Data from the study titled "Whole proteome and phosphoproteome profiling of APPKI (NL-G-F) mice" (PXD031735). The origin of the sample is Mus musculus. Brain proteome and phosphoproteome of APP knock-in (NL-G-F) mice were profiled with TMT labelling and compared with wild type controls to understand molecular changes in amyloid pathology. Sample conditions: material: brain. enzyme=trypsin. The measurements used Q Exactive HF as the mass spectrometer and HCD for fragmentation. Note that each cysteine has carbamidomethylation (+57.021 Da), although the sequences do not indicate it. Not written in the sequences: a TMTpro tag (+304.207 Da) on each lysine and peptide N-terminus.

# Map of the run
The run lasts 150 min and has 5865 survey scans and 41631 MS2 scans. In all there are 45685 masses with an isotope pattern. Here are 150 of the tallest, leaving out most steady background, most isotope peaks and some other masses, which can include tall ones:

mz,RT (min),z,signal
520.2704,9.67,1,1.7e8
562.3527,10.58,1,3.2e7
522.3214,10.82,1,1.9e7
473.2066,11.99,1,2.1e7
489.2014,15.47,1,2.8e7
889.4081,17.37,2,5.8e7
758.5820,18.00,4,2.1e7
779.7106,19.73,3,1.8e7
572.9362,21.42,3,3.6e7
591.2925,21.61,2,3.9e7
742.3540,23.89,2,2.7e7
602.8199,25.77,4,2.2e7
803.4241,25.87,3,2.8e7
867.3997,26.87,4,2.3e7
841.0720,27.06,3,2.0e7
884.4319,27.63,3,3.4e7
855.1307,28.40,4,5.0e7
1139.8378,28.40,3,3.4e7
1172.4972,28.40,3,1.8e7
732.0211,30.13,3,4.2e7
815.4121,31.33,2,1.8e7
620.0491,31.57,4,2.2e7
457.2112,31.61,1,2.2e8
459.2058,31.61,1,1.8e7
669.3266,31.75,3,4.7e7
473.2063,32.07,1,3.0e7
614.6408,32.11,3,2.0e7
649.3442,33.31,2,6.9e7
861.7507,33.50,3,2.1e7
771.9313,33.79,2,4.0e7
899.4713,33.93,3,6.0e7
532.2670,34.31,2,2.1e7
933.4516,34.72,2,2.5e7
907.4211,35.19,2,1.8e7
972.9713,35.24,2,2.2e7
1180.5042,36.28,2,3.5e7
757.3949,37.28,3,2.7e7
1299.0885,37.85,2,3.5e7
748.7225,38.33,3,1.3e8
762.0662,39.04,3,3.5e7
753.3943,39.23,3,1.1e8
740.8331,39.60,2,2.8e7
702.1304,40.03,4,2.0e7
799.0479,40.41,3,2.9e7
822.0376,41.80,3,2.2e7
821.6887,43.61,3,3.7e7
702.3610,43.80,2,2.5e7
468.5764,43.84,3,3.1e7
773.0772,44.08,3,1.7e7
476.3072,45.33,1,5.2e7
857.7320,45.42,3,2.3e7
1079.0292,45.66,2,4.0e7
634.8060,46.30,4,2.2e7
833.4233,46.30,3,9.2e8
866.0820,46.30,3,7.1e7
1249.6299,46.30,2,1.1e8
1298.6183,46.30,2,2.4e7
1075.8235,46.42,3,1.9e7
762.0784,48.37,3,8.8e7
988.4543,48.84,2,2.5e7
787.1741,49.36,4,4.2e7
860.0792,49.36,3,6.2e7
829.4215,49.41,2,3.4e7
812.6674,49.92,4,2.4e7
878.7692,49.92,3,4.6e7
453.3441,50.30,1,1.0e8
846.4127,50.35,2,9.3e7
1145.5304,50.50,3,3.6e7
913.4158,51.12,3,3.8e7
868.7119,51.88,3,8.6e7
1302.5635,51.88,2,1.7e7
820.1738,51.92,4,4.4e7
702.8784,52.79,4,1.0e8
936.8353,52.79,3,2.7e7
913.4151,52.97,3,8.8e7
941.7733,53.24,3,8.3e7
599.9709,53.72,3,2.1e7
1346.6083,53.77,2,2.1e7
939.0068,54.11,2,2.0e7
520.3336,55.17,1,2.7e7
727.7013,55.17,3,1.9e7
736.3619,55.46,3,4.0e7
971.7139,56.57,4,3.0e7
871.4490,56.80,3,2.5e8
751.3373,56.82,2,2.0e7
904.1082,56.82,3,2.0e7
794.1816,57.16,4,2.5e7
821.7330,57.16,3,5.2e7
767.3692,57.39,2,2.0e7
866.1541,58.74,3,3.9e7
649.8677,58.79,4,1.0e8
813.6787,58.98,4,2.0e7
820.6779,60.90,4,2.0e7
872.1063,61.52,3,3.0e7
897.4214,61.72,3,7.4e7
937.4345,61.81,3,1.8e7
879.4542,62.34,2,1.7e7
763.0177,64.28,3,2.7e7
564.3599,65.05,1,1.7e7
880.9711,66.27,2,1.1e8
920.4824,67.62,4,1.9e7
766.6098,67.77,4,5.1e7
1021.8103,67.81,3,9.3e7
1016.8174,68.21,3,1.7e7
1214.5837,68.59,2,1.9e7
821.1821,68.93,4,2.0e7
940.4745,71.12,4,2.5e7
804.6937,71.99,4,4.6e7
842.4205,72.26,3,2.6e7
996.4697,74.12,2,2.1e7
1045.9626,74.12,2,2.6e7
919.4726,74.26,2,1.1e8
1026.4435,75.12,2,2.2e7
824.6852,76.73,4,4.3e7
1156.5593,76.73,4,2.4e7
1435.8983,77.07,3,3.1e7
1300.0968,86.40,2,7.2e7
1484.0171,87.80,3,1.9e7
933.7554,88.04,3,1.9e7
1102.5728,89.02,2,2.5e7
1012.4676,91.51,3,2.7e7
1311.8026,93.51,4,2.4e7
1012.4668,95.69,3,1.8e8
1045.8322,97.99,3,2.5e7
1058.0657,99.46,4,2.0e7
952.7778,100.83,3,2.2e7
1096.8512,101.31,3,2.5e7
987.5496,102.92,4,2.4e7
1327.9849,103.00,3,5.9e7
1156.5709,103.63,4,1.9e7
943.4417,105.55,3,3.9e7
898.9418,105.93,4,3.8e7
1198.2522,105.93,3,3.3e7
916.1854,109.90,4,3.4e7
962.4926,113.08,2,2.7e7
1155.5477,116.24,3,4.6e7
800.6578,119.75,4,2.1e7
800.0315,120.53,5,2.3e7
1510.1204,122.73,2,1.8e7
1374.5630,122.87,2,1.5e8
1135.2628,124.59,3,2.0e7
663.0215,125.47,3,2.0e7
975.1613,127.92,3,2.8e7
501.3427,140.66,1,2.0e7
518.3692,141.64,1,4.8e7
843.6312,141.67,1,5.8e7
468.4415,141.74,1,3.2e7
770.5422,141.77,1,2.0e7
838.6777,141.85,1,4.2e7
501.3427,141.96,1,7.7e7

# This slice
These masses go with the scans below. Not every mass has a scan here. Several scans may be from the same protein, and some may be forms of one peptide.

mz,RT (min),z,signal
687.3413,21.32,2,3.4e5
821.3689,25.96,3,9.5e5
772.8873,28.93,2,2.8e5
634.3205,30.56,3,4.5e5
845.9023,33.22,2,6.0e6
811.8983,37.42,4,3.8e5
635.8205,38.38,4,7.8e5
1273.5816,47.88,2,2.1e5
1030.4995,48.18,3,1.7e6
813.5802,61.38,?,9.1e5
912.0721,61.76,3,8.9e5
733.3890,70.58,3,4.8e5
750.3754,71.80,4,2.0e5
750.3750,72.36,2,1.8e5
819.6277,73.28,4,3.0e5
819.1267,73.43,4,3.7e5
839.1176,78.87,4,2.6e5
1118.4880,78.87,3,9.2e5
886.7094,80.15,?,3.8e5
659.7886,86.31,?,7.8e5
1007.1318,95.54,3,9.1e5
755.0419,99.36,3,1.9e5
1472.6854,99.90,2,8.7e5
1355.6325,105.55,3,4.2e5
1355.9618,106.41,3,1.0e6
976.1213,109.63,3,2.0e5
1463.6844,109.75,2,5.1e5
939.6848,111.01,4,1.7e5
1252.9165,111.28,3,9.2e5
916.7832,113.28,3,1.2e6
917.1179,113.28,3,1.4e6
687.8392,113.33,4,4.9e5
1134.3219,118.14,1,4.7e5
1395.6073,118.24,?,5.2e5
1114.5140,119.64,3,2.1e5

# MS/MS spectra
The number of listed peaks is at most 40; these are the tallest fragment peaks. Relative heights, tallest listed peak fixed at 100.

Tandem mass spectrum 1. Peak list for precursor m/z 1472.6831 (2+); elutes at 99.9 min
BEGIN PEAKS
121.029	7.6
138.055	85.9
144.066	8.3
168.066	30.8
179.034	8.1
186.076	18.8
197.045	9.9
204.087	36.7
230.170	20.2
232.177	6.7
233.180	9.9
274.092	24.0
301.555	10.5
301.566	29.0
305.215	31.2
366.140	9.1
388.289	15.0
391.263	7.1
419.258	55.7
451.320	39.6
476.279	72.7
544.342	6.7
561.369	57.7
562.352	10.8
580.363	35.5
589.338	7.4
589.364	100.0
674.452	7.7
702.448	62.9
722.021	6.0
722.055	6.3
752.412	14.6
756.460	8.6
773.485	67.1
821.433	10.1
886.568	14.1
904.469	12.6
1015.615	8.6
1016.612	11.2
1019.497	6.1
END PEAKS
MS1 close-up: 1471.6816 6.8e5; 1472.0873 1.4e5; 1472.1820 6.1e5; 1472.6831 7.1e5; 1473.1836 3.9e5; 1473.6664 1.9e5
Peptide: NGILAIEGTGSDVDDDM(ox)S(ph)GDEK with an M+2 precursor
Posterior probability: 85%
Could also be: NGILAIEGTGS(ph)DVDDDM(ox)SGDEK with an M+2 precursor (5%); NGILAIEGT(ph)GSDVDDDM(ox)SGDEK with an M+2 precursor (5%)
Positional isomers that this scan does not fully resolve.
Ions assigned (top candidate):
305.215: tag ion
391.263: a1
419.258: b1
451.320: y1
476.279: b2
561.369: a3
562.352: y2-H2O
580.363: y2
589.364: b3
674.452: a4
702.448: b4
752.412: y4
756.460: b5-NH3
773.485: b5
821.433: y5-H3PO4
886.568: b6
1015.615: b7
1016.612: b7 isotope

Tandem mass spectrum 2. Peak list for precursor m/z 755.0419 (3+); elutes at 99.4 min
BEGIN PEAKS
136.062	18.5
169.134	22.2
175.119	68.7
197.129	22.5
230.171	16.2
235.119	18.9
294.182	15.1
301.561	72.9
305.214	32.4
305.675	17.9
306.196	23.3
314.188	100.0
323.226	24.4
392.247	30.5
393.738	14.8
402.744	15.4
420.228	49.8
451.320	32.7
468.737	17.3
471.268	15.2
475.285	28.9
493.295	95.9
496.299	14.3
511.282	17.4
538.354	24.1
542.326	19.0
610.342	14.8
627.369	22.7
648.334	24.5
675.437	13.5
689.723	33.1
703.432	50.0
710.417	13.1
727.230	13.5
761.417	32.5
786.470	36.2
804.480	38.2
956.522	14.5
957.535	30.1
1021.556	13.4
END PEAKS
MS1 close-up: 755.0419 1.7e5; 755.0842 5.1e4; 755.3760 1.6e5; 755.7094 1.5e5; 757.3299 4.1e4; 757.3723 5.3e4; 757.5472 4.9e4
Peptide: STPLTLEIS(ph)PDNS(ph)LRR
Posterior probability: 90%
Ions assigned:
175.119: y1
305.214: tag ion
392.247: b1
420.228: y7-H3PO4++
475.285: b2-H2O
493.295: b2
627.369: y5-H3PO4
675.437: a4
703.432: b4
786.470: b5-H2O
804.480: b5

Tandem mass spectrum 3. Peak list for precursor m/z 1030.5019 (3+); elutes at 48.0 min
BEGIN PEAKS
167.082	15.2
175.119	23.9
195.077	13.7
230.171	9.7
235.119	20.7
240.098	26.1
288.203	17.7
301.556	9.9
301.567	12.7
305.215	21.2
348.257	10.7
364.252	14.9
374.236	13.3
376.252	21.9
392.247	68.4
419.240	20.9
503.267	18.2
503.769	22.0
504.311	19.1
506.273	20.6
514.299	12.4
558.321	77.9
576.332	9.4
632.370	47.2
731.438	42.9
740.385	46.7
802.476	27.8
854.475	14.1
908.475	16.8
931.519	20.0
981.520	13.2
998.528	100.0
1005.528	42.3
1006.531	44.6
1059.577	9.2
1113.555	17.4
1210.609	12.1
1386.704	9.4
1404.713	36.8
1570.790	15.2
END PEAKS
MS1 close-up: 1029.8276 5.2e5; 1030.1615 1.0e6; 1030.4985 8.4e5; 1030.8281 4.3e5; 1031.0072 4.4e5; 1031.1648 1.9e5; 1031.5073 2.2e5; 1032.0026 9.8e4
Peptide: AQQVAEQQSQQEQGGT(ph)PPAPHSPFR with an M+2 precursor
Posterior probability: 70%
Could also be: AQQVAEQQS(ph)QQEQGGTPPAPHSPFR with an M+2 precursor (15%)
Positional isomers that this scan does not fully resolve.
Ions assigned (top candidate):
175.119: y1
305.215: tag ion
348.257: a1
376.252: b1
419.240: y3
503.267: y9++
503.769: y9++ isotope
504.311: b2
506.273: y4
632.370: b3
731.438: b4
740.385: y6
802.476: b5
908.475: y8
931.519: b6
1005.528: y9
1006.531: y9 isotope
1059.577: b7

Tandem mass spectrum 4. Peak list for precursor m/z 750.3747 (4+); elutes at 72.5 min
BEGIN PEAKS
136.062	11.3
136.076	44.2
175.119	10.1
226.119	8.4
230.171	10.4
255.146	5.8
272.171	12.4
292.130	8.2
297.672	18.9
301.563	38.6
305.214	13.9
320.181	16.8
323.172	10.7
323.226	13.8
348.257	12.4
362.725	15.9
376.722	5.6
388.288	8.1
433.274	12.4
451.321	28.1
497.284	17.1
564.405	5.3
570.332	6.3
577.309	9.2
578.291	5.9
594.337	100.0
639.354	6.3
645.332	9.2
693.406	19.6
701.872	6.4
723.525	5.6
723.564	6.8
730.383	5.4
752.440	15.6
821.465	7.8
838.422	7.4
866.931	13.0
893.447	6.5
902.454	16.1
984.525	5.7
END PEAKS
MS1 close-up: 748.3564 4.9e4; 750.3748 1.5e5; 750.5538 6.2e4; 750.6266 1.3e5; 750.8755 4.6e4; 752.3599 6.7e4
Peptide: QHS(ph)LPSSEHLGTDGALYQVPPQPR
Posterior probability: 99%
Ions assigned:
136.076: immonium Y
175.119: y1
226.119: internal PQ
255.146: y2-NH3
272.171: y2
292.130: internal YQ
297.672: y5++
305.214: tag ion
320.181: b3-H3PO4++
323.172: internal PPQ
376.722: b4-H3PO4++
433.274: b1
497.284: y4
570.332: b2
577.309: y5-NH3
594.337: y5
639.354: b3-H3PO4
645.332: b9-H3PO4++
693.406: y6
701.872: b10-H3PO4++
730.383: b11-H3PO4++
752.440: b4-H3PO4
821.465: y7
838.422: b13-H3PO4++
866.931: b14-H3PO4++
902.454: b15-H3PO4++
984.525: y8

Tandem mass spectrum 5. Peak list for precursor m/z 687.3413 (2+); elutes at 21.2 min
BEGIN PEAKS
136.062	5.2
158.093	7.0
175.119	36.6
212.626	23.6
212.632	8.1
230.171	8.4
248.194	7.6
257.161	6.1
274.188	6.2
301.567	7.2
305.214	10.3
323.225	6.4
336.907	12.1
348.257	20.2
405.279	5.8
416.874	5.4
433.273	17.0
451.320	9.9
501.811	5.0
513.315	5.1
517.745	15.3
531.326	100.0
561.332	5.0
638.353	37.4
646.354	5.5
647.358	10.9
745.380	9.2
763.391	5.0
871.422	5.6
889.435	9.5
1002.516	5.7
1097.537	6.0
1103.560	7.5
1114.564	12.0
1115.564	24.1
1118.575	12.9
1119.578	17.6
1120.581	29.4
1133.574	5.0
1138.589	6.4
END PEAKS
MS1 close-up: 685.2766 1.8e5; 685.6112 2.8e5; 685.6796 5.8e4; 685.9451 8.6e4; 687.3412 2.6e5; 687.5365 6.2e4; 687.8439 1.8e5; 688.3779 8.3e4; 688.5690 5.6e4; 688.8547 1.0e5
Peptide: QQS(ph)DGSLVR
Posterior probability: 99%
Ions assigned:
158.093: y1-NH3
175.119: y1
257.161: y2-NH3
274.188: y2
305.214: tag ion
405.279: a1
433.273: b1
513.315: y5-H2O
531.326: y5
561.332: b2
638.353: precursor-H3PO4++
646.354: y6
745.380: b4-H3PO4
889.435: b6-H3PO4
1002.516: b7-H3PO4

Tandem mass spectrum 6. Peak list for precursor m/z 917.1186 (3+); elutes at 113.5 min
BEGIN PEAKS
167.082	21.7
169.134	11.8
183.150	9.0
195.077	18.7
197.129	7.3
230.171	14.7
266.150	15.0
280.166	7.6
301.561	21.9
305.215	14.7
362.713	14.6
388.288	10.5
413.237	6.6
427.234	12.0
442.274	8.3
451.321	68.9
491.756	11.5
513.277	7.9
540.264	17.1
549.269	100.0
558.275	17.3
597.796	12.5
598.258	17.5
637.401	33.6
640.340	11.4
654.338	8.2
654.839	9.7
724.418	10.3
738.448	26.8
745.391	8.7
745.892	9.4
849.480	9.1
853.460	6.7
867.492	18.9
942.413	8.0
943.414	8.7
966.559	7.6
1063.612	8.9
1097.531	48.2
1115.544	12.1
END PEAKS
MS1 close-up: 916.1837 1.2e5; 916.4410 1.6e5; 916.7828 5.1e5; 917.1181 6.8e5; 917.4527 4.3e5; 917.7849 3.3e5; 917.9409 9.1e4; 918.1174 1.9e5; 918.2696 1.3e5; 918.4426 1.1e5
Peptide: HRGS(ph)EEDPLLS(ph)PVETWK with an M+1 precursor
Posterior probability: 85%
Could also be: another sequence or form (15%)
Ions assigned:
169.134: internal PV-CO
197.129: internal PV
305.215: tag ion
362.713: b4-H3PO4++
427.234: b5-H3PO4++
442.274: b1
451.321: y1
491.756: b6-H3PO4++
549.269: b7-H3PO4++
597.796: b8-H3PO4++
598.258: b7++
637.401: y2
654.338: b9-H3PO4++
654.839: b9-H3PO4++ isotope
724.418: b4-H3PO4
738.448: y3
849.480: y4-H2O
853.460: b5-H3PO4
867.492: y4
966.559: y5
1063.612: y6
1097.531: b7-H3PO4

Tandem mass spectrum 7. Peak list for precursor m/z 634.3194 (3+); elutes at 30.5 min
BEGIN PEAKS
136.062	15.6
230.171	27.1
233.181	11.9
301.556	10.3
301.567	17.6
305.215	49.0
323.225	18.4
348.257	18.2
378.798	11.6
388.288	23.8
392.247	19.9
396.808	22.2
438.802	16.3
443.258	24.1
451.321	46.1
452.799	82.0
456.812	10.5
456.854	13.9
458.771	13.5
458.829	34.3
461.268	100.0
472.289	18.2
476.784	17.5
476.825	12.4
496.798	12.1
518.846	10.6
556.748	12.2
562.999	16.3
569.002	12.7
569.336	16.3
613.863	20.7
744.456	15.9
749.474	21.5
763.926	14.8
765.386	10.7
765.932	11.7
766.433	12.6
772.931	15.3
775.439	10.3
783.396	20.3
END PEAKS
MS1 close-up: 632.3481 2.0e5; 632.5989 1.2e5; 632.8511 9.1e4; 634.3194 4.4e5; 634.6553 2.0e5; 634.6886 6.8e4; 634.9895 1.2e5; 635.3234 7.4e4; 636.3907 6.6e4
Peptide: SS(ph)PSSS(ph)PSLRK
Posterior probability: 50%
Could also be: SS(ph)PSS(ph)SPSLRK (15%); SS(ph)PS(ph)SSPSLRK (15%); another sequence or form (20%)
Positional isomers that this scan does not fully resolve.
Ions assigned (top candidate):
305.215: tag ion
392.247: b1
451.321: y1
452.799: y5++
461.268: b2-H3PO4

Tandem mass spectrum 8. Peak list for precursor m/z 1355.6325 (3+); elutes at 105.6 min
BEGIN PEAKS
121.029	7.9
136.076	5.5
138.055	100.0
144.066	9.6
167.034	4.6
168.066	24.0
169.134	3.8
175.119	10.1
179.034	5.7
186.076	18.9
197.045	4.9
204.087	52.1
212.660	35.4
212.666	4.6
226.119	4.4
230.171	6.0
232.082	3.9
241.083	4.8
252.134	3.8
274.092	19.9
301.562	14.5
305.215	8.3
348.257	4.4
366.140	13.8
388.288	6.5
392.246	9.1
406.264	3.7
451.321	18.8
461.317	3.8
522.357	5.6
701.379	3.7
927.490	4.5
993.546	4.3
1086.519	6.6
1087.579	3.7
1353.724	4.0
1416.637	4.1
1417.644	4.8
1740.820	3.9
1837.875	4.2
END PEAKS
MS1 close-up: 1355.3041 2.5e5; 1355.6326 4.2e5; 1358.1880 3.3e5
Peptide: RPYTGNPQYTYNNWS(ph)PPVQSNETSNGYFLER with an M+1 precursor
Posterior probability: 40%
Could also be: RPYTGNPQY(ph)TYNNWSPPVQSNETSNGYFLER with an M+1 precursor (5%); RPYTGNPQYT(ph)YNNWSPPVQSNETSNGYFLER with an M+1 precursor (5%); RPYTGNPQYTY(ph)NNWSPPVQSNETSNGYFLER with an M+1 precursor (5%); another sequence or form (45%)
Positional isomers that this scan does not fully resolve.
Ions assigned (top candidate):
136.076: immonium Y
175.119: y1
305.215: tag ion
461.317: b1
993.546: b6
1086.519: y9
1416.637: y12
1417.644: y12 isotope
1740.820: y15
1837.875: y16

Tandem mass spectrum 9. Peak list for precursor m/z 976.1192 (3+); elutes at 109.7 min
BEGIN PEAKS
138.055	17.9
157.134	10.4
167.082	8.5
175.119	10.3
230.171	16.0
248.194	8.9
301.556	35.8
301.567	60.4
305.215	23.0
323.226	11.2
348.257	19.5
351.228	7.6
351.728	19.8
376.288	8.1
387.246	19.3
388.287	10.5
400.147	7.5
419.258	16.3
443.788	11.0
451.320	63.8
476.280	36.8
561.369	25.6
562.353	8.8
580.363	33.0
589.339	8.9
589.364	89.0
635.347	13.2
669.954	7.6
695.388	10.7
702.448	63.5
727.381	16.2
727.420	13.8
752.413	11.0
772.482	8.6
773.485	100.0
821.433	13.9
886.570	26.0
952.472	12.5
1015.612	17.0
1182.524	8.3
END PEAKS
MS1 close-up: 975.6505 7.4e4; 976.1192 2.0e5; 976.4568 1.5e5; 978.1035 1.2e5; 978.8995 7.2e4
Peptide: NGILAIEGTGSDVDDDMS(ph)GDEK
Posterior probability: 99%
Ions assigned:
305.215: tag ion
419.258: b1
451.320: y1
476.280: b2
561.369: a3
562.353: y2-H2O
580.363: y2
589.364: b3
695.388: y3
702.448: b4
752.413: y4
773.485: b5
821.433: y5-H3PO4
886.570: b6
952.472: y6-H3PO4
1015.612: b7
1182.524: y8-H3PO4

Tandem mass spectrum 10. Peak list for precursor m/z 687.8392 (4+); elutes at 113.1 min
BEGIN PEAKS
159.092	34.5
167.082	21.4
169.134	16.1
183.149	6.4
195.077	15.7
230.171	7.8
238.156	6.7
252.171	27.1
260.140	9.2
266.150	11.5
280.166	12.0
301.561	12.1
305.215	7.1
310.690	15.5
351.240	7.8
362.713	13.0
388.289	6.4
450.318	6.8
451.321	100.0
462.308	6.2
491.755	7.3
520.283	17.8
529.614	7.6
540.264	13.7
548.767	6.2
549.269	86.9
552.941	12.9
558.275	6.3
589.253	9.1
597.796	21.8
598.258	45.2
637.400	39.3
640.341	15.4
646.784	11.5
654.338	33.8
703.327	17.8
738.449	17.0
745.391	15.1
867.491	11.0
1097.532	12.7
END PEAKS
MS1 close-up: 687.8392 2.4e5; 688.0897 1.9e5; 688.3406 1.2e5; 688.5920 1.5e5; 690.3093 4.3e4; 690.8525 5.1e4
Peptide: HRGS(ph)EEDPLLS(ph)PVETWK
Posterior probability: 99%
Ions assigned:
159.092: immonium W
305.215: tag ion
310.690: y2-NH3++
362.713: b4-H3PO4++
451.321: y1
491.755: b6-H3PO4++
549.269: b7-H3PO4++
589.253: b7-H2O++
597.796: b8-H3PO4++
598.258: b7++
637.400: y2
646.784: b8++
654.338: b9-H3PO4++
703.327: b9++
738.449: y3
867.491: y4
1097.532: b7-H3PO4

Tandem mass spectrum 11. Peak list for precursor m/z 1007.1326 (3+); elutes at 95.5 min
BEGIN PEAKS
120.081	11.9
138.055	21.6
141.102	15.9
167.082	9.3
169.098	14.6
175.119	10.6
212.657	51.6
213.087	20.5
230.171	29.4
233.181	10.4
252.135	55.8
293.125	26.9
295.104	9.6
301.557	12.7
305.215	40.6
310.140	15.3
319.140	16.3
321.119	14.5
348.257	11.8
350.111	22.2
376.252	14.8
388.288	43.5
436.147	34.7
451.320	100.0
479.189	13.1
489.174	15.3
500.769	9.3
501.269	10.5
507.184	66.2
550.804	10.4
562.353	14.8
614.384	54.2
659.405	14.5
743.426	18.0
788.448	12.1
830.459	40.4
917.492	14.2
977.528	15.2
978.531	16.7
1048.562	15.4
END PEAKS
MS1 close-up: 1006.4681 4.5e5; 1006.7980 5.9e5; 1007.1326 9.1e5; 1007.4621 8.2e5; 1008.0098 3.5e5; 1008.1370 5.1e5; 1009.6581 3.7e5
Peptide: MGCS(ph)LCS(ph)AQKQEEQYK
Posterior probability: 35%
Could also be: another sequence or form (65%)
Ions assigned:
305.215: tag ion
451.320: y1
500.769: y5++
501.269: y5++ isotope
614.384: y2

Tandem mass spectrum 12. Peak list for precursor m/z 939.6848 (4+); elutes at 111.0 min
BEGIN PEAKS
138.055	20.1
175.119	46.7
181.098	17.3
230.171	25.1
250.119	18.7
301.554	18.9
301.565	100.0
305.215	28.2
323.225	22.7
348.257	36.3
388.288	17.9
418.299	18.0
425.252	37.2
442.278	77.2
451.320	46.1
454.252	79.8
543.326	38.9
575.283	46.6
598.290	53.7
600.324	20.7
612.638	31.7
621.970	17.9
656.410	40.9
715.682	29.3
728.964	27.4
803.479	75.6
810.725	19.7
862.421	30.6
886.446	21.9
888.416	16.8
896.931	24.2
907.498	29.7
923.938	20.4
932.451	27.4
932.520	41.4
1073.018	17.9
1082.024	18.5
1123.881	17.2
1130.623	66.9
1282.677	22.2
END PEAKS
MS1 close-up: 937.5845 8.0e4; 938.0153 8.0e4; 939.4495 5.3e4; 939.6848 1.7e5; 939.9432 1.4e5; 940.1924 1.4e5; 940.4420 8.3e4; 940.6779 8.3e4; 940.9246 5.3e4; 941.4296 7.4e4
Peptide: FSRPDESSQNRDS(ph)APTTPTS(ph)PTEFLTPGLR
Posterior probability: 60%
Could also be: FSRPDES(ph)SQNRDSAPTTPTS(ph)PTEFLTPGLR (10%); FSRPDESS(ph)QNRDSAPTTPTS(ph)PTEFLTPGLR (10%); another sequence or form (20%)
Positional isomers that this scan does not fully resolve.
Ions assigned (top candidate):
175.119: y1
305.215: tag ion
425.252: y4-NH3
442.278: y4
454.252: b5++
543.326: y5
575.283: b12+++
600.324: y11-H3PO4++
656.410: y6
803.479: y7
862.421: b12++
896.931: b13-H3PO4++
907.498: b5
932.451: b14-H3PO4++
932.520: y8
1082.024: b17-H3PO4++
1130.623: y10

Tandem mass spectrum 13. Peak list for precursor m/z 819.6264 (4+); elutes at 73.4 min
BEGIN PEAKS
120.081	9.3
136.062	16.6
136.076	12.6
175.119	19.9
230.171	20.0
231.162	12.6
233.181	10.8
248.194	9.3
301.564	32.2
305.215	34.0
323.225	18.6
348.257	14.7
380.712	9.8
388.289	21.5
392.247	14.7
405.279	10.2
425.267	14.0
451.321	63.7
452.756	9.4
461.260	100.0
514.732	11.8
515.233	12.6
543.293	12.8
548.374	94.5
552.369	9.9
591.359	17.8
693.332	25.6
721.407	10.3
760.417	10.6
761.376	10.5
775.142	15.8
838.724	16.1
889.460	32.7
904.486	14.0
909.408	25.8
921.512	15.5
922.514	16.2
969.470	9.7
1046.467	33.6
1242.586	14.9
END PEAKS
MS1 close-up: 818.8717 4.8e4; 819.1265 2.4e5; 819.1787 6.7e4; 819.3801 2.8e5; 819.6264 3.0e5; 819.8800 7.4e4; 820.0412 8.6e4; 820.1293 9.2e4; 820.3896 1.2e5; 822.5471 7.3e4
Peptide: RFPTDYAS(ph)TSEDEFGSNRNS(ph)PK with an M+2 precursor
Posterior probability: 10%
Could also be: RFPTDYASTSEDEFGS(ph)NRNS(ph)PK with an M+2 precursor (10%); RFPTDYASTS(ph)EDEFGSNRNS(ph)PK with an M+2 precursor (10%); RFPTDYAST(ph)SEDEFGSNRNS(ph)PK with an M+2 precursor (5%); another sequence or form (65%)
Positional isomers that this scan does not fully resolve.
Ions assigned (top candidate):
120.081: immonium F
136.076: immonium Y
231.162: b1++
305.215: tag ion
451.321: y1
461.260: b5++
548.374: y2
591.359: b2-NH3
904.486: b5-NH3
921.512: b5
922.514: b5 isotope
1046.467: y16-H3PO4++

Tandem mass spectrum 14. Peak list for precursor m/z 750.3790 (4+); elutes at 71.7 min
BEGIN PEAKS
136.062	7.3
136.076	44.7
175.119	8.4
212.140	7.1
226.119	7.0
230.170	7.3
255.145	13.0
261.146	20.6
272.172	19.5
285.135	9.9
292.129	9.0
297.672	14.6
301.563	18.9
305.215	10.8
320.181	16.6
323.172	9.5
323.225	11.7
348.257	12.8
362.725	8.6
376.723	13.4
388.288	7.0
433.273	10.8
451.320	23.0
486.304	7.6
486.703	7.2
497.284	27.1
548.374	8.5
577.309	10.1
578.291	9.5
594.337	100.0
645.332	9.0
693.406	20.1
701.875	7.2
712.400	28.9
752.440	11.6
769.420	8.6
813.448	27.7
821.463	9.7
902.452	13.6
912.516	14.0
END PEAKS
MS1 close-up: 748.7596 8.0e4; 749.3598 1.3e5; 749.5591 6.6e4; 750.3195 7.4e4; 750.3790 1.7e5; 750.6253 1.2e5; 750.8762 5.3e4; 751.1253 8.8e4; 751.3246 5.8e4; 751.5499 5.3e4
The same precursor as scan 4. Shared peaks include scan 4's b1, y1, y2, y4, y5, y5++, y6 and y7.
Peptide: QHS(ph)LPSSEHLGTDGALYQVPPQPR
Posterior probability: 95%
Ions assigned:
136.076: immonium Y
175.119: y1
226.119: internal PQ
255.145: y2-NH3
272.172: y2
292.129: internal YQ
297.672: y5++
305.215: tag ion
320.181: b3-H3PO4++
323.172: internal PPQ
376.723: b4-H3PO4++
433.273: b1
497.284: y4
577.309: y5-NH3
594.337: y5
645.332: b9-H3PO4++
693.406: y6
701.875: b10-H3PO4++
752.440: b4-H3PO4
821.463: y7
902.452: b15-H3PO4++

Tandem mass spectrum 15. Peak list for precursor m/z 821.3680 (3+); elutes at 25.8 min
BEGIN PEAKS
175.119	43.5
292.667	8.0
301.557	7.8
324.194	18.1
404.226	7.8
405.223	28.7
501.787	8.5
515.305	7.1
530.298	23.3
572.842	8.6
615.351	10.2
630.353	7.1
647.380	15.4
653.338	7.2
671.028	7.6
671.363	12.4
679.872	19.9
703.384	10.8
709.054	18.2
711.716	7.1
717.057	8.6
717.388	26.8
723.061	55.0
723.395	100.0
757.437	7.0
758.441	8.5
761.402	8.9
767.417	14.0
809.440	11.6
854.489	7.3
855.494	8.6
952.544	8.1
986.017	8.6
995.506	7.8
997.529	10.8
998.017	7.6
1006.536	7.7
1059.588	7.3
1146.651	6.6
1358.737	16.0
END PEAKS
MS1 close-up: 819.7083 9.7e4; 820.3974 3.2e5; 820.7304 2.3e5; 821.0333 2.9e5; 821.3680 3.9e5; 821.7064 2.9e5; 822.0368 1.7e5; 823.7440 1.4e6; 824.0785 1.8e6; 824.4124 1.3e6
Peptide: EDDAES(ph)GGRRSEAEEGEVR
Posterior probability: 20%
Could also be: ES(ph)ESEHS(ph)YPPPGADRLAR (10%); ES(ph)ES(ph)EHSYPPPGADRLAR (10%); ES(ph)ESEHSY(ph)PPPGADRLAR (5%); another sequence or form (55%)
Ions assigned (top candidate):
175.119: y1

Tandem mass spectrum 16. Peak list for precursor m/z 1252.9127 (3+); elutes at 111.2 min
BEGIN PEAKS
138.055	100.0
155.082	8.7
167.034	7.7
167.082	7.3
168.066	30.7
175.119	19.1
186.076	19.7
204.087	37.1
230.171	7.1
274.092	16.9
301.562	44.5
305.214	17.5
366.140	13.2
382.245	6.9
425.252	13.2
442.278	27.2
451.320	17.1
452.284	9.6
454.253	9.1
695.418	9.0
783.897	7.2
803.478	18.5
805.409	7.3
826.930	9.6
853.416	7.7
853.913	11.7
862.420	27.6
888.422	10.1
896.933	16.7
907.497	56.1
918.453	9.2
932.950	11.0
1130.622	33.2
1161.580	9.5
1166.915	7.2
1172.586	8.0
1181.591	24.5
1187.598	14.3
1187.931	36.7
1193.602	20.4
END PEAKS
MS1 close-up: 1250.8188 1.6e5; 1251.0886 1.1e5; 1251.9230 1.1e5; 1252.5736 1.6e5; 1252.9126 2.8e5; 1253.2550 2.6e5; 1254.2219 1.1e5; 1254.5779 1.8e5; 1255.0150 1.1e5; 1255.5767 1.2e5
Peptide: FSRPDESSQNRDS(ph)APTTPTS(ph)PTEFLTPGLR with an M+1 precursor
Posterior probability: 25%
Could also be: FSRPDES(ph)SQNRDSAPTTPTS(ph)PTEFLTPGLR with an M+1 precursor (15%); FSRPDESS(ph)QNRDSAPTTPTS(ph)PTEFLTPGLR with an M+1 precursor (10%); FSRPDESSQNRDS(ph)APTT(ph)PTSPTEFLTPGLR with an M+1 precursor (5%); another sequence or form (45%)
Positional isomers that this scan does not fully resolve.
Ions assigned (top candidate):
175.119: y1
305.214: tag ion
425.252: y4-NH3
442.278: y4
452.284: b1
454.253: b5++
695.418: b3
803.478: y7
853.416: b12-H2O++
853.913: b12-NH3++
862.420: b12++
896.933: b13-H3PO4++
907.497: b5
1130.622: y10

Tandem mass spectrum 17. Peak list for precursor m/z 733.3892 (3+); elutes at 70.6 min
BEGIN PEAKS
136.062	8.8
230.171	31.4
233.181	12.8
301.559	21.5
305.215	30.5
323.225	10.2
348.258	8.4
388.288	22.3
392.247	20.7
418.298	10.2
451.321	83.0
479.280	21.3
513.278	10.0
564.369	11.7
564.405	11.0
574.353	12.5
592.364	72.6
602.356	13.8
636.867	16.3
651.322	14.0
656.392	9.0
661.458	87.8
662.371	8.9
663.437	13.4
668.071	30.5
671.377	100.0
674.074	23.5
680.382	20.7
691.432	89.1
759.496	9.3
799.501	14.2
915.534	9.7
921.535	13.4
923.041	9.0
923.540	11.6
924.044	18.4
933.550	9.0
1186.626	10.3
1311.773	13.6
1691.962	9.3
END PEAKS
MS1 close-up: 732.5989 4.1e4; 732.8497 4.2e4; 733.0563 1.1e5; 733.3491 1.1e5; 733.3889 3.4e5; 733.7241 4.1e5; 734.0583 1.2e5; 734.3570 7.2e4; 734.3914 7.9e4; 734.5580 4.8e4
Peptide: SSLVPSTARS(ph)S(ph)PIK
Posterior probability: 90%
Could also be: SSLVPS(ph)TARSS(ph)PIK (5%)
Positional isomers that this scan does not fully resolve.
Ions assigned (top candidate):
305.215: tag ion
392.247: b1
451.321: y1
479.280: b2
513.278: internal PSTAR
564.369: a3
564.405: y2
574.353: b3-H2O
592.364: b3
602.356: b9++
636.867: b10-H3PO4++
661.458: y3
663.437: a4
691.432: b4

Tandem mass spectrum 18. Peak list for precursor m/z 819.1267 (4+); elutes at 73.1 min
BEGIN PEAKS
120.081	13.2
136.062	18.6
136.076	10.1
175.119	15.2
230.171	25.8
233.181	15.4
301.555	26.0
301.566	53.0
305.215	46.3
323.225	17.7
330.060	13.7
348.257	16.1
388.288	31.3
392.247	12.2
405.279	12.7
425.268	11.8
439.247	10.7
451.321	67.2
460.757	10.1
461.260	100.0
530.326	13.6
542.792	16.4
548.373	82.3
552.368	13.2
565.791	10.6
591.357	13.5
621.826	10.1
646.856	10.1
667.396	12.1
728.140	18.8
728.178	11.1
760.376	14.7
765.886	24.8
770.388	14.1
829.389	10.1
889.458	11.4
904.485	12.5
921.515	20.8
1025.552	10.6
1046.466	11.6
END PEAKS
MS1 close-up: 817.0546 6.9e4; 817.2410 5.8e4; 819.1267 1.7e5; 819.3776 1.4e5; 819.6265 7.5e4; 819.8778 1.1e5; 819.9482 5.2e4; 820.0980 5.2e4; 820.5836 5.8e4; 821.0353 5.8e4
Peptide: RFPTDYASTS(ph)EDEFGSNRNS(ph)PK
Posterior probability: 40%
Could also be: RFPTDYAST(ph)SEDEFGSNRNS(ph)PK (30%); RFPTDYASTS(ph)EDEFGS(ph)NRNSPK (10%); RFPTDYAST(ph)SEDEFGS(ph)NRNSPK (5%); another sequence or form (15%)
Positional isomers that this scan does not fully resolve.
Ions assigned (top candidate):
120.081: immonium F
136.076: immonium Y
305.215: tag ion
451.321: y1
461.260: b5++
542.792: b6++
548.373: y2
591.357: b2-NH3
621.826: b8++
646.856: y9-H3PO4++
904.485: b5-NH3
921.515: b5
1046.466: y16-H3PO4++

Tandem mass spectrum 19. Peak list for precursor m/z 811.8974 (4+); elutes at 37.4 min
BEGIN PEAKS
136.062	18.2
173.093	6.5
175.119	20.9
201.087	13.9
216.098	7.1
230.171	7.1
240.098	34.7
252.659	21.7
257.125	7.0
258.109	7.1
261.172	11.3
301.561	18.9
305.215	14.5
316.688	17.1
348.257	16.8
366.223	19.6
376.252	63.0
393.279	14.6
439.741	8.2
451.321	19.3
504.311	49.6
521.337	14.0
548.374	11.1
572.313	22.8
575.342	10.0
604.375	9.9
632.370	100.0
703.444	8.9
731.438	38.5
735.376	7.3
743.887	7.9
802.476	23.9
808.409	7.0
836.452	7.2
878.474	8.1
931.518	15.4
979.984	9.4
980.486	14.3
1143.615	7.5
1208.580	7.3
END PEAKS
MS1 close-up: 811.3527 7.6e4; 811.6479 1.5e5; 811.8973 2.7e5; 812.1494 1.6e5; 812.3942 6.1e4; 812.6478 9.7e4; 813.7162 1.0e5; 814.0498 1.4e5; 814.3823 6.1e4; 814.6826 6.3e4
Peptide: AQQVAEQQSQQEQGGTPPAPHS(ph)PFRR with an M+1 precursor
Posterior probability: 95%
Ions assigned:
173.093: internal AE-CO
175.119: y1
201.087: internal AE
216.098: internal QS
240.098: internal EQ-H2O
257.125: internal QQ
258.109: internal EQ
305.215: tag ion
348.257: a1
376.252: b1
439.741: y7-H3PO4++
504.311: b2
572.313: y10-H3PO4++
575.342: y4
604.375: a3
632.370: b3
703.444: a4
731.438: b4
743.887: y14-H3PO4++
802.476: b5
808.409: y15-H3PO4++
878.474: y7-H3PO4
931.518: b6
979.984: y18-H3PO4++
980.486: y18-H3PO4++ isotope
1143.615: y10-H3PO4

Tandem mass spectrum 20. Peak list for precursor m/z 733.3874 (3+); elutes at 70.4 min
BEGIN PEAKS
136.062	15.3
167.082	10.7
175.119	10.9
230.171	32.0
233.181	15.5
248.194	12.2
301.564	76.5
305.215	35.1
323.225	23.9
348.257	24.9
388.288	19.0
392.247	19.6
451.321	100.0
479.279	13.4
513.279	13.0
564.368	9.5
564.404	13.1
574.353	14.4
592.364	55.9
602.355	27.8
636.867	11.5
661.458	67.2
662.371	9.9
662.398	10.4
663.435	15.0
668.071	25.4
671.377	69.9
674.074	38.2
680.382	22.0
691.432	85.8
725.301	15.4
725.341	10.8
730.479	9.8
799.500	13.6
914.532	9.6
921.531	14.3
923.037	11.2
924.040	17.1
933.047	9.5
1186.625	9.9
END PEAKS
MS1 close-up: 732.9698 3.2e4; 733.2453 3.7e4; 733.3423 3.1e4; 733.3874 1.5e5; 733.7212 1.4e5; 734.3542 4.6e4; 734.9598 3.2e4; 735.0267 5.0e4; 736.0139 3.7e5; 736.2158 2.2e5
Same precursor as scan 17 and at about the same time. The peaks in common include scan 17's b1, b2, b3, b4, b9++, y1, y2 and y3.
Peptide: SSLVPSTARS(ph)S(ph)PIK
Posterior probability: 85%
Could also be: SSLVPS(ph)TARSS(ph)PIK (10%); SSLVPST(ph)ARSS(ph)PIK (5%)
Positional isomers that this scan does not fully resolve.
Ions assigned (top candidate):
305.215: tag ion
392.247: b1
451.321: y1
479.279: b2
513.279: internal PSTAR
564.368: a3
564.404: y2
574.353: b3-H2O
592.364: b3
602.355: b9++
636.867: b10-H3PO4++
661.458: y3
663.435: a4
691.432: b4
730.479: y4-H3PO4

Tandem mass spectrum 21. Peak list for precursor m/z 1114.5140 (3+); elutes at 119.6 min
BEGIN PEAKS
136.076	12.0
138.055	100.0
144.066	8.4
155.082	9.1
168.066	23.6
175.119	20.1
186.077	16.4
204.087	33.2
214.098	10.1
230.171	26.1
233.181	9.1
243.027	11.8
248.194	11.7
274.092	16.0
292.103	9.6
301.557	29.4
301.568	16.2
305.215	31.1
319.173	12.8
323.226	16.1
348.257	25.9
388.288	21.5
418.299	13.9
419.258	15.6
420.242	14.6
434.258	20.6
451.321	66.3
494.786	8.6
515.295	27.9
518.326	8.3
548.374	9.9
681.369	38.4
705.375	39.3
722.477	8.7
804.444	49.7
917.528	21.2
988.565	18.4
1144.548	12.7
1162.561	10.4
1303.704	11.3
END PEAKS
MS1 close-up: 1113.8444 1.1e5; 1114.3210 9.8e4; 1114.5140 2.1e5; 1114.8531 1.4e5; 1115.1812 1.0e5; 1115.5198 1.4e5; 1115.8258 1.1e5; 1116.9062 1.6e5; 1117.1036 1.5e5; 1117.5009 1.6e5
Peptide: EVGDVIALSDIS(ph)PSGAADHSQEPS(ph)PVGSR
Posterior probability: 65%
Could also be: EVGDVIALSDISPS(ph)GAADHSQEPS(ph)PVGSR (20%); another sequence or form (15%)
Positional isomers that this scan does not fully resolve.
Ions assigned (top candidate):
175.119: y1
305.215: tag ion
319.173: y3
434.258: b1
515.295: y5
681.369: y7-H3PO4
705.375: b4
804.444: b5
917.528: b6
988.565: b7
1144.548: b20-H2O++
1162.561: y11-H3PO4
1303.704: b10

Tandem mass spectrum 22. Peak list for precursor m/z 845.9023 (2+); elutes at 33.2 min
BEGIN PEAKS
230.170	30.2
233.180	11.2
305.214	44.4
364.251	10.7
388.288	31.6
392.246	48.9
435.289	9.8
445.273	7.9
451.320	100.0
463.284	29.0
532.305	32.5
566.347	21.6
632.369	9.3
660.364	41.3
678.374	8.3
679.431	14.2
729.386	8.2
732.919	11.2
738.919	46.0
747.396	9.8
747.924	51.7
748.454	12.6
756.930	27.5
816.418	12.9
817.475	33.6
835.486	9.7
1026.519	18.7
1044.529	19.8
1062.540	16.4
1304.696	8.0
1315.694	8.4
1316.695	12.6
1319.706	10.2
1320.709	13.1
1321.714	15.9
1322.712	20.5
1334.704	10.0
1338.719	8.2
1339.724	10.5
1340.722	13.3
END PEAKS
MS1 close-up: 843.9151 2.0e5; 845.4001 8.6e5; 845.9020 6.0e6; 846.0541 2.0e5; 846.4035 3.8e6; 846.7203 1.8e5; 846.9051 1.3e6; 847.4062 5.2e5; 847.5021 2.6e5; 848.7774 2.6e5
Peptide: SAS(ph)QSS(ph)LDK
Posterior probability: 60%
Could also be: SASQS(ph)S(ph)LDK (35%)
Positional isomers that this scan does not fully resolve.
Ions assigned (top candidate):
305.214: tag ion
364.251: a1
392.246: b1
435.289: a2
445.273: b2-H2O
451.320: y1
463.284: b2
532.305: b3-H3PO4
566.347: y2
660.364: b4-H3PO4
679.431: y3
747.396: b5-H3PO4
748.454: y4-H3PO4
835.486: y5-H3PO4

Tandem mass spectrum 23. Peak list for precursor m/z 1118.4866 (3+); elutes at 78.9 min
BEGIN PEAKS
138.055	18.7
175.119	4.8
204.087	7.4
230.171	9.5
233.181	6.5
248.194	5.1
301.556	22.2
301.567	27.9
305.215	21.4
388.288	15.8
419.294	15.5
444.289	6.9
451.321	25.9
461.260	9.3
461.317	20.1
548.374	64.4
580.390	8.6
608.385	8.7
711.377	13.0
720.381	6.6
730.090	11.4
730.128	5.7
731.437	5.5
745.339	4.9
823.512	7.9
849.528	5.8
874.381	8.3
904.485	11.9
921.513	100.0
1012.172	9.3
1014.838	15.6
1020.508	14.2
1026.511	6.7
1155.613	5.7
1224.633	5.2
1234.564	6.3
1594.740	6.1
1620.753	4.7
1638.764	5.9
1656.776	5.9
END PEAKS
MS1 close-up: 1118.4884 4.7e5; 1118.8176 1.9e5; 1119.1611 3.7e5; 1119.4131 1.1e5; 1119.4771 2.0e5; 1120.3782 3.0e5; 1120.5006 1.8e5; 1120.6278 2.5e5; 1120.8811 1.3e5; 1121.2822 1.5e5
Peptide: RFPTDYAS(ph)TS(ph)EDEFGSNRNS(ph)PK
Posterior probability: 25%
Could also be: RFPTDYAS(ph)TSEDEFGS(ph)NRNS(ph)PK (15%); RFPTDYAS(ph)T(ph)SEDEFGSNRNS(ph)PK (15%); RFPTDYASTS(ph)EDEFGS(ph)NRNS(ph)PK (10%); another sequence or form (35%)
Positional isomers that this scan does not fully resolve.
Ions assigned (top candidate):
305.215: tag ion
451.321: y1
461.260: b5++
461.317: b1
548.374: y2
580.390: a2
608.385: b2
711.377: y10-H3PO4++
731.437: y4-H3PO4
904.485: b5-NH3
921.513: b5
1155.613: b7
1224.633: b8-H3PO4

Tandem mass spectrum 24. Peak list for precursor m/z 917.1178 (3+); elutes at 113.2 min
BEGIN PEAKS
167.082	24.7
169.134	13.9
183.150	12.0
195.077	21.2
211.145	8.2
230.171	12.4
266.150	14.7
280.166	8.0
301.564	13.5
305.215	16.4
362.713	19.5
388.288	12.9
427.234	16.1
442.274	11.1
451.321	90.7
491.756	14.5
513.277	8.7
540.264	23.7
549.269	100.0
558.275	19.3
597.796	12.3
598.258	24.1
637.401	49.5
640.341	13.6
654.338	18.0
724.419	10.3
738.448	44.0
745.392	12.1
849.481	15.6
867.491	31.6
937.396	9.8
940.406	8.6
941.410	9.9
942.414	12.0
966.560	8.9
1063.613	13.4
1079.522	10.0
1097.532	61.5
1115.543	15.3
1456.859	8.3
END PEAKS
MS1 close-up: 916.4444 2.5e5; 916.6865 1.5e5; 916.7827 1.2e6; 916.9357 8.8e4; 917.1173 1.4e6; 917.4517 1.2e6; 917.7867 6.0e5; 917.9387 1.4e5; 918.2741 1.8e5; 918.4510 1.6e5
Peptide: HRGS(ph)EEDPLLS(ph)PVETWK with an M+1 precursor
Posterior probability: 85%
Could also be: another sequence or form (15%)
Ions assigned:
183.150: internal PL-CO
211.145: internal PL
305.215: tag ion
362.713: b4-H3PO4++
427.234: b5-H3PO4++
442.274: b1
451.321: y1
491.756: b6-H3PO4++
549.269: b7-H3PO4++
597.796: b8-H3PO4++
598.258: b7++
637.401: y2
654.338: b9-H3PO4++
724.419: b4-H3PO4
738.448: y3
849.481: y4-H2O
867.491: y4
966.560: y5
1063.613: y6
1097.532: b7-H3PO4

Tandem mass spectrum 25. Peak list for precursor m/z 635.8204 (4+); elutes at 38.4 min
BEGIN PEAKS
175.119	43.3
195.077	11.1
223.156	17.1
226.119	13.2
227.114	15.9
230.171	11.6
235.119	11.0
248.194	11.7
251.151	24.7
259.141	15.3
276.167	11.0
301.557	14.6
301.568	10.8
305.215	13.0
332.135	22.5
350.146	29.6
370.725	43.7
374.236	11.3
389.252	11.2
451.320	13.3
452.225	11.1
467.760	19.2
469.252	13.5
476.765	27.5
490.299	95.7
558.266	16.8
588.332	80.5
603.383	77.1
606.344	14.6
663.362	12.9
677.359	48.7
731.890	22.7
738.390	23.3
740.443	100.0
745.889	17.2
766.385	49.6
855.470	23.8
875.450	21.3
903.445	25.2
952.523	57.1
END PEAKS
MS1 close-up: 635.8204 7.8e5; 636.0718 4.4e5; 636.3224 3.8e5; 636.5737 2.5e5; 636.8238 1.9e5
Peptide: S(ph)VDSRPQPAEHPDHLTITR
Posterior probability: 85%
Could also be: SVDS(ph)RPQPAEHPDHLTITR (10%)
Positional isomers that this scan does not fully resolve.
Ions assigned (top candidate):
175.119: y1
223.156: internal HL-CO
226.119: internal PQ
235.119: internal HP
251.151: internal HL
259.141: y2-NH3
276.167: y2
305.215: tag ion
350.146: internal HPD
370.725: y6++
389.252: y3
467.760: y8-H2O++
469.252: internal SRPQ
476.765: y8++
490.299: y4
588.332: b3-H3PO4
603.383: y5
677.359: b10-H3PO4++
740.443: y6
745.889: b11-H3PO4++
855.470: y7
952.523: y8

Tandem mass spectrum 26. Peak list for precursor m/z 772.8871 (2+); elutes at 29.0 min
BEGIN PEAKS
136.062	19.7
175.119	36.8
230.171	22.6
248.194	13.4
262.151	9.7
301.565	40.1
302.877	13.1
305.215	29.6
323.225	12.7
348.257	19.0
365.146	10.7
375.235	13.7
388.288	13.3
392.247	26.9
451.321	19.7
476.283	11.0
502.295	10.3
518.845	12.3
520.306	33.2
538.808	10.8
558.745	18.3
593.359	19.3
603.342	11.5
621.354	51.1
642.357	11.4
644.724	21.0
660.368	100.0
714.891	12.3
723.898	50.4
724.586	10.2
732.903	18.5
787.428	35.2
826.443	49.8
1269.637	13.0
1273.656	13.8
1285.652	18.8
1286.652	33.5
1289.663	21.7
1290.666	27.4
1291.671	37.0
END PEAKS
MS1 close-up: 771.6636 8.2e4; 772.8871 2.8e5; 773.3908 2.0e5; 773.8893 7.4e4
Peptide: SQTPS(ph)PSTLSR
Posterior probability: 99%
Ions assigned:
175.119: y1
262.151: y2
305.215: tag ion
375.235: y3
392.247: b1
476.283: y4
502.295: b2-H2O
520.306: b2
593.359: a3
603.342: b3-H2O
621.354: b3
642.357: y6-H2O
660.368: y6
723.898: precursor-H3PO4++
787.428: b5-H3PO4
826.443: y8-H3PO4

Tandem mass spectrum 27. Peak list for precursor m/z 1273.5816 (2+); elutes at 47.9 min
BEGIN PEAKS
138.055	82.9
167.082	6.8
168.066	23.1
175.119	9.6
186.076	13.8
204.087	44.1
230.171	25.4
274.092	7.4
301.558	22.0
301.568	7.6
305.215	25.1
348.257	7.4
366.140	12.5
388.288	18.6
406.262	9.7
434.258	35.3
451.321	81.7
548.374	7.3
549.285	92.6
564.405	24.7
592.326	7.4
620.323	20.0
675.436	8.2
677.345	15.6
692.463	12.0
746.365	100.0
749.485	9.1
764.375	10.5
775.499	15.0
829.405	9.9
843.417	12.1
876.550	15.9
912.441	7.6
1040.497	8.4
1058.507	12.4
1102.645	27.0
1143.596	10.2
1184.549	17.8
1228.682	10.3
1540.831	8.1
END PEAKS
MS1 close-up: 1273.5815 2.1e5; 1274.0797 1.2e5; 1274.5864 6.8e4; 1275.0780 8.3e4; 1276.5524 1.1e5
Peptide: EDAGSPS(ph)QGS(ph)PETM(ox)QLK
Posterior probability: 40%
Could also be: EDAGSPSQGS(ph)PET(ph)M(ox)QLK (30%); EDAGSPS(ph)QGSPET(ph)M(ox)QLK (15%); another sequence or form (15%)
Positional isomers that this scan does not fully resolve.
Ions assigned (top candidate):
305.215: tag ion
406.262: a1
434.258: b1
451.321: y1
549.285: b2
564.405: y2
592.326: a3
620.323: b3
675.436: y3-NH3
677.345: b4
692.463: y3
746.365: b5-H2O
764.375: b5
775.499: y4-CH4SO
843.417: b6-H2O
876.550: y5-CH4SO
1058.507: b8-H3PO4
1102.645: y7-CH4SO

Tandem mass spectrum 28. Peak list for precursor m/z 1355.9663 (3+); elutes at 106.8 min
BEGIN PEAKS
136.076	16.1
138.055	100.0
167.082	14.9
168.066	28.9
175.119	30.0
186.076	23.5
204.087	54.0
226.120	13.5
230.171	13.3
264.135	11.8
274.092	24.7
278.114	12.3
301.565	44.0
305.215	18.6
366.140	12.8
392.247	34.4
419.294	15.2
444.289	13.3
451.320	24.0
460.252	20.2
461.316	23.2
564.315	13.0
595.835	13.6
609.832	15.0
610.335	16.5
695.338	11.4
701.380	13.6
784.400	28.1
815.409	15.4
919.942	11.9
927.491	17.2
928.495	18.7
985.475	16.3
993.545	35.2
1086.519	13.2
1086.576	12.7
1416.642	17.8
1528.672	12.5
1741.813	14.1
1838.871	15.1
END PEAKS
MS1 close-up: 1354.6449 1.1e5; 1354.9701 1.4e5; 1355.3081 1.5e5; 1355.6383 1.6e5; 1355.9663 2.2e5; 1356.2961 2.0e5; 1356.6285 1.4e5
Peptide: RPYTGNPQYTYNNWS(ph)PPVQSNETSNGYFLER with an M+2 precursor
Posterior probability: 45%
Could also be: RPYTGNPQYT(ph)YNNWSPPVQ(deam)SNETSNGYFLER with an M+1 precursor (20%); RPYTGNPQYT(ph)YNNWSPPVQSNETSNGYFLER with an M+2 precursor (10%); RPYTGNPQYTY(ph)NNWSPPVQSNETSNGYFLER with an M+2 precursor (5%); another sequence or form (20%)
Ions assigned (top candidate):
136.076: immonium Y
175.119: y1
305.215: tag ion
461.316: b1
564.315: y4
609.832: b8++
610.335: b8++ isotope
784.400: y6
985.475: y8
993.545: b6
1086.519: y9
1416.642: y12

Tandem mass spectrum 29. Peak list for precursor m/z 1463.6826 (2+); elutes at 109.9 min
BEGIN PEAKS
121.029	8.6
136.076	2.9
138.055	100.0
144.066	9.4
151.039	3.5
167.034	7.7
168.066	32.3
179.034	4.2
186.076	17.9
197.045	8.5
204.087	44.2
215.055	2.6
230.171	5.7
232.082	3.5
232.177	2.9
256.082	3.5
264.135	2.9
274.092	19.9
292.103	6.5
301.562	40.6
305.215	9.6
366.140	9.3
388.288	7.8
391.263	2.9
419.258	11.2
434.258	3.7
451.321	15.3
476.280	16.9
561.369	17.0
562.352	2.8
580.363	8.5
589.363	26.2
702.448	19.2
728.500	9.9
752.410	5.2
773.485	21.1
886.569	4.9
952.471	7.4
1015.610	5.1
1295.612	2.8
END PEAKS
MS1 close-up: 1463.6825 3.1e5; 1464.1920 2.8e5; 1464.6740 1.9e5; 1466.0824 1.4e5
The same neutral mass as scan 9, at another charge and at about the same time. Shared peaks include that scan's b3, b4, b5, b6, b7, y1, y2 and y4.
Peptide: NGILAIEGTGSDVDDDMS(ph)GDEK
Posterior probability: 95%
Ions assigned:
305.215: tag ion
391.263: a1
419.258: b1
451.321: y1
476.280: b2
561.369: a3
562.352: y2-H2O
580.363: y2
589.363: b3
702.448: b4
752.410: y4
773.485: b5
886.569: b6
952.471: y6-H3PO4
1015.610: b7

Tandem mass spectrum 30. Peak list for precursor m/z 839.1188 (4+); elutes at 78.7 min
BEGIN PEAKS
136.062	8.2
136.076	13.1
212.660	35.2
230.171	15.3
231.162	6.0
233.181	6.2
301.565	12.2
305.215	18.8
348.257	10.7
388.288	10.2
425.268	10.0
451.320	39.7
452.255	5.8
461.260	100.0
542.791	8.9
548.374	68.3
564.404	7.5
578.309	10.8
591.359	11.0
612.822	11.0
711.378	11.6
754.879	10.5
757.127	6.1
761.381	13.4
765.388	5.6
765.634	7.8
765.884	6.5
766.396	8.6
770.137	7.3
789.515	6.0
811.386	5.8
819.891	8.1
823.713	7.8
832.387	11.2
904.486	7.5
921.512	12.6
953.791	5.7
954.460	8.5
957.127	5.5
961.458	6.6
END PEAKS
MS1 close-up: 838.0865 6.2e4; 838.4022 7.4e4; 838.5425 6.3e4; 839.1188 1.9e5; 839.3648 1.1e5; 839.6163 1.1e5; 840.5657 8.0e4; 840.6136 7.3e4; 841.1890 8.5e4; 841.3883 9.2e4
Peptide: RFPTDYAS(ph)TS(ph)EDEFGSNRNS(ph)PK
Posterior probability: 35%
Could also be: RFPTDYAS(ph)T(ph)SEDEFGSNRNS(ph)PK (25%); RFPTDYAS(ph)TS(ph)EDEFGS(ph)NRNSPK (10%); RFPTDYAS(ph)TSEDEFGS(ph)NRNS(ph)PK (5%); another sequence or form (25%)
Positional isomers that this scan does not fully resolve.
Ions assigned (top candidate):
136.076: immonium Y
231.162: b1++
305.215: tag ion
451.320: y1
452.255: b5-H2O++
461.260: b5++
542.791: b6++
548.374: y2
578.309: b7++
591.359: b2-NH3
612.822: b8-H3PO4++
711.378: y10-H3PO4++
904.486: b5-NH3
921.512: b5

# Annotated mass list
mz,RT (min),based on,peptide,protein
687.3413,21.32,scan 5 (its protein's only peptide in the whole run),QQS(ph)DGSLVR,Arhgap33 (rests on one peptide)
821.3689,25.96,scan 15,EDDAES(ph)GGRRSEAEEGEVR (only a guess),-
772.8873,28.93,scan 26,SQTPS(ph)PSTLSR,Ralgapa1
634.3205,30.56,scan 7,SS(ph)PSSS(ph)PSLRK (site uncertain),Gramd1a
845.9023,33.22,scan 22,SAS(ph)QSS(ph)LDK (site uncertain),Spag9
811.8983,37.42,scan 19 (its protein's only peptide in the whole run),AQQVAEQQSQQEQGGTPPAPHS(ph)PFRR with an M+1 precursor,Arhgap33 (rests on one peptide)
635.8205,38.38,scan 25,S(ph)VDSRPQPAEHPDHLTITR (site uncertain),Cep170
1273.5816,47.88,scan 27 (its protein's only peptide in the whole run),EDAGSPS(ph)QGS(ph)PETM(ox)QLK (site uncertain),Slc7a6 (rests on one peptide)
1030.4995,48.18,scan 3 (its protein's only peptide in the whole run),AQQVAEQQSQQEQGGT(ph)PPAPHSPFR with an M+2 precursor (site uncertain),Arhgap33 (rests on one peptide)
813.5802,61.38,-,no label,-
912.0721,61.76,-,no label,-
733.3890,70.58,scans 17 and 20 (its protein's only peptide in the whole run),SSLVPSTARS(ph)S(ph)PIK (site uncertain),Srrm4 (rests on one peptide)
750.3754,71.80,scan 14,QHS(ph)LPSSEHLGTDGALYQVPPQPR,Nckipsd
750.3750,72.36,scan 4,QHS(ph)LPSSEHLGTDGALYQVPPQPR,Nckipsd
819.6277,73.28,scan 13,RFPTDYAS(ph)TSEDEFGSNRNS(ph)PK with an M+2 precursor (only a guess),"Cep170, if the peptide is right"
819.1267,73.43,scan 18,RFPTDYASTS(ph)EDEFGSNRNS(ph)PK (only a guess),"Cep170, if the peptide is right"
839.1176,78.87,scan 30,RFPTDYAS(ph)TS(ph)EDEFGSNRNS(ph)PK (only a guess),"Cep170, if the peptide is right"
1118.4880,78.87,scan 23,RFPTDYAS(ph)TS(ph)EDEFGSNRNS(ph)PK (only a guess),"Cep170, if the peptide is right"
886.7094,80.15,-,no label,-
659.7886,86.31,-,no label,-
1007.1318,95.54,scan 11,MGCS(ph)LCS(ph)AQKQEEQYK (only a guess),"Pdzrn3, if the peptide is right"
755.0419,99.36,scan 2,STPLTLEIS(ph)PDNS(ph)LRR,Pdzrn3
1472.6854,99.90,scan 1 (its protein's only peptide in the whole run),NGILAIEGTGSDVDDDM(ox)S(ph)GDEK with an M+2 precursor (site uncertain),Usp9x (rests on one peptide)
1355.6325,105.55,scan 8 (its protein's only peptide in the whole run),RPYTGNPQYTYNNWS(ph)PPVQSNETSNGYFLER with an M+1 precursor (only a guess),"Usp9x, if the peptide is right (rests on one peptide)"
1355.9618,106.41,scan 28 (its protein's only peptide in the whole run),RPYTGNPQYTYNNWS(ph)PPVQSNETSNGYFLER with an M+2 precursor (only a guess),"Usp9x, if the peptide is right (rests on one peptide)"
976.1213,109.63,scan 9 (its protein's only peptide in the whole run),NGILAIEGTGSDVDDDMS(ph)GDEK,Usp9x (rests on one peptide)
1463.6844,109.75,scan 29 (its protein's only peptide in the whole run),NGILAIEGTGSDVDDDMS(ph)GDEK,Usp9x (rests on one peptide)
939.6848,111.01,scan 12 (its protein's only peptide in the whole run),FSRPDESSQNRDS(ph)APTTPTS(ph)PTEFLTPGLR (uncertain),"Sacs, if the peptide is right (rests on one peptide)"
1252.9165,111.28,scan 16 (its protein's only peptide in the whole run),FSRPDESSQNRDS(ph)APTTPTS(ph)PTEFLTPGLR with an M+1 precursor (only a guess),"Sacs, if the peptide is right (rests on one peptide)"
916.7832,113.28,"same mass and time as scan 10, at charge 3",HRGS(ph)EEDPLLS(ph)PVETWK,Arhgap5
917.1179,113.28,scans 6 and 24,HRGS(ph)EEDPLLS(ph)PVETWK with an M+1 precursor,Arhgap5
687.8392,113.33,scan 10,HRGS(ph)EEDPLLS(ph)PVETWK,Arhgap5
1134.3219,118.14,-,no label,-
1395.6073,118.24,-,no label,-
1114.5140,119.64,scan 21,EVGDVIALSDIS(ph)PSGAADHSQEPS(ph)PVGSR (site uncertain),Gramd1a

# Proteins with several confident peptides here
- Scans 3, 5 and 19: 3 peptides of Rho GTPase-activating protein 33 (Arhgap33, Q80YF9). These scans cover residues 928-953 and 993-1001 of its 1305 residues.
- Scans 7 and 21: 2 peptides of Protein Aster-A (Gramd1a, Q8VEF1). These scans cover residues 11-21 and 246-274 of its 722 residues.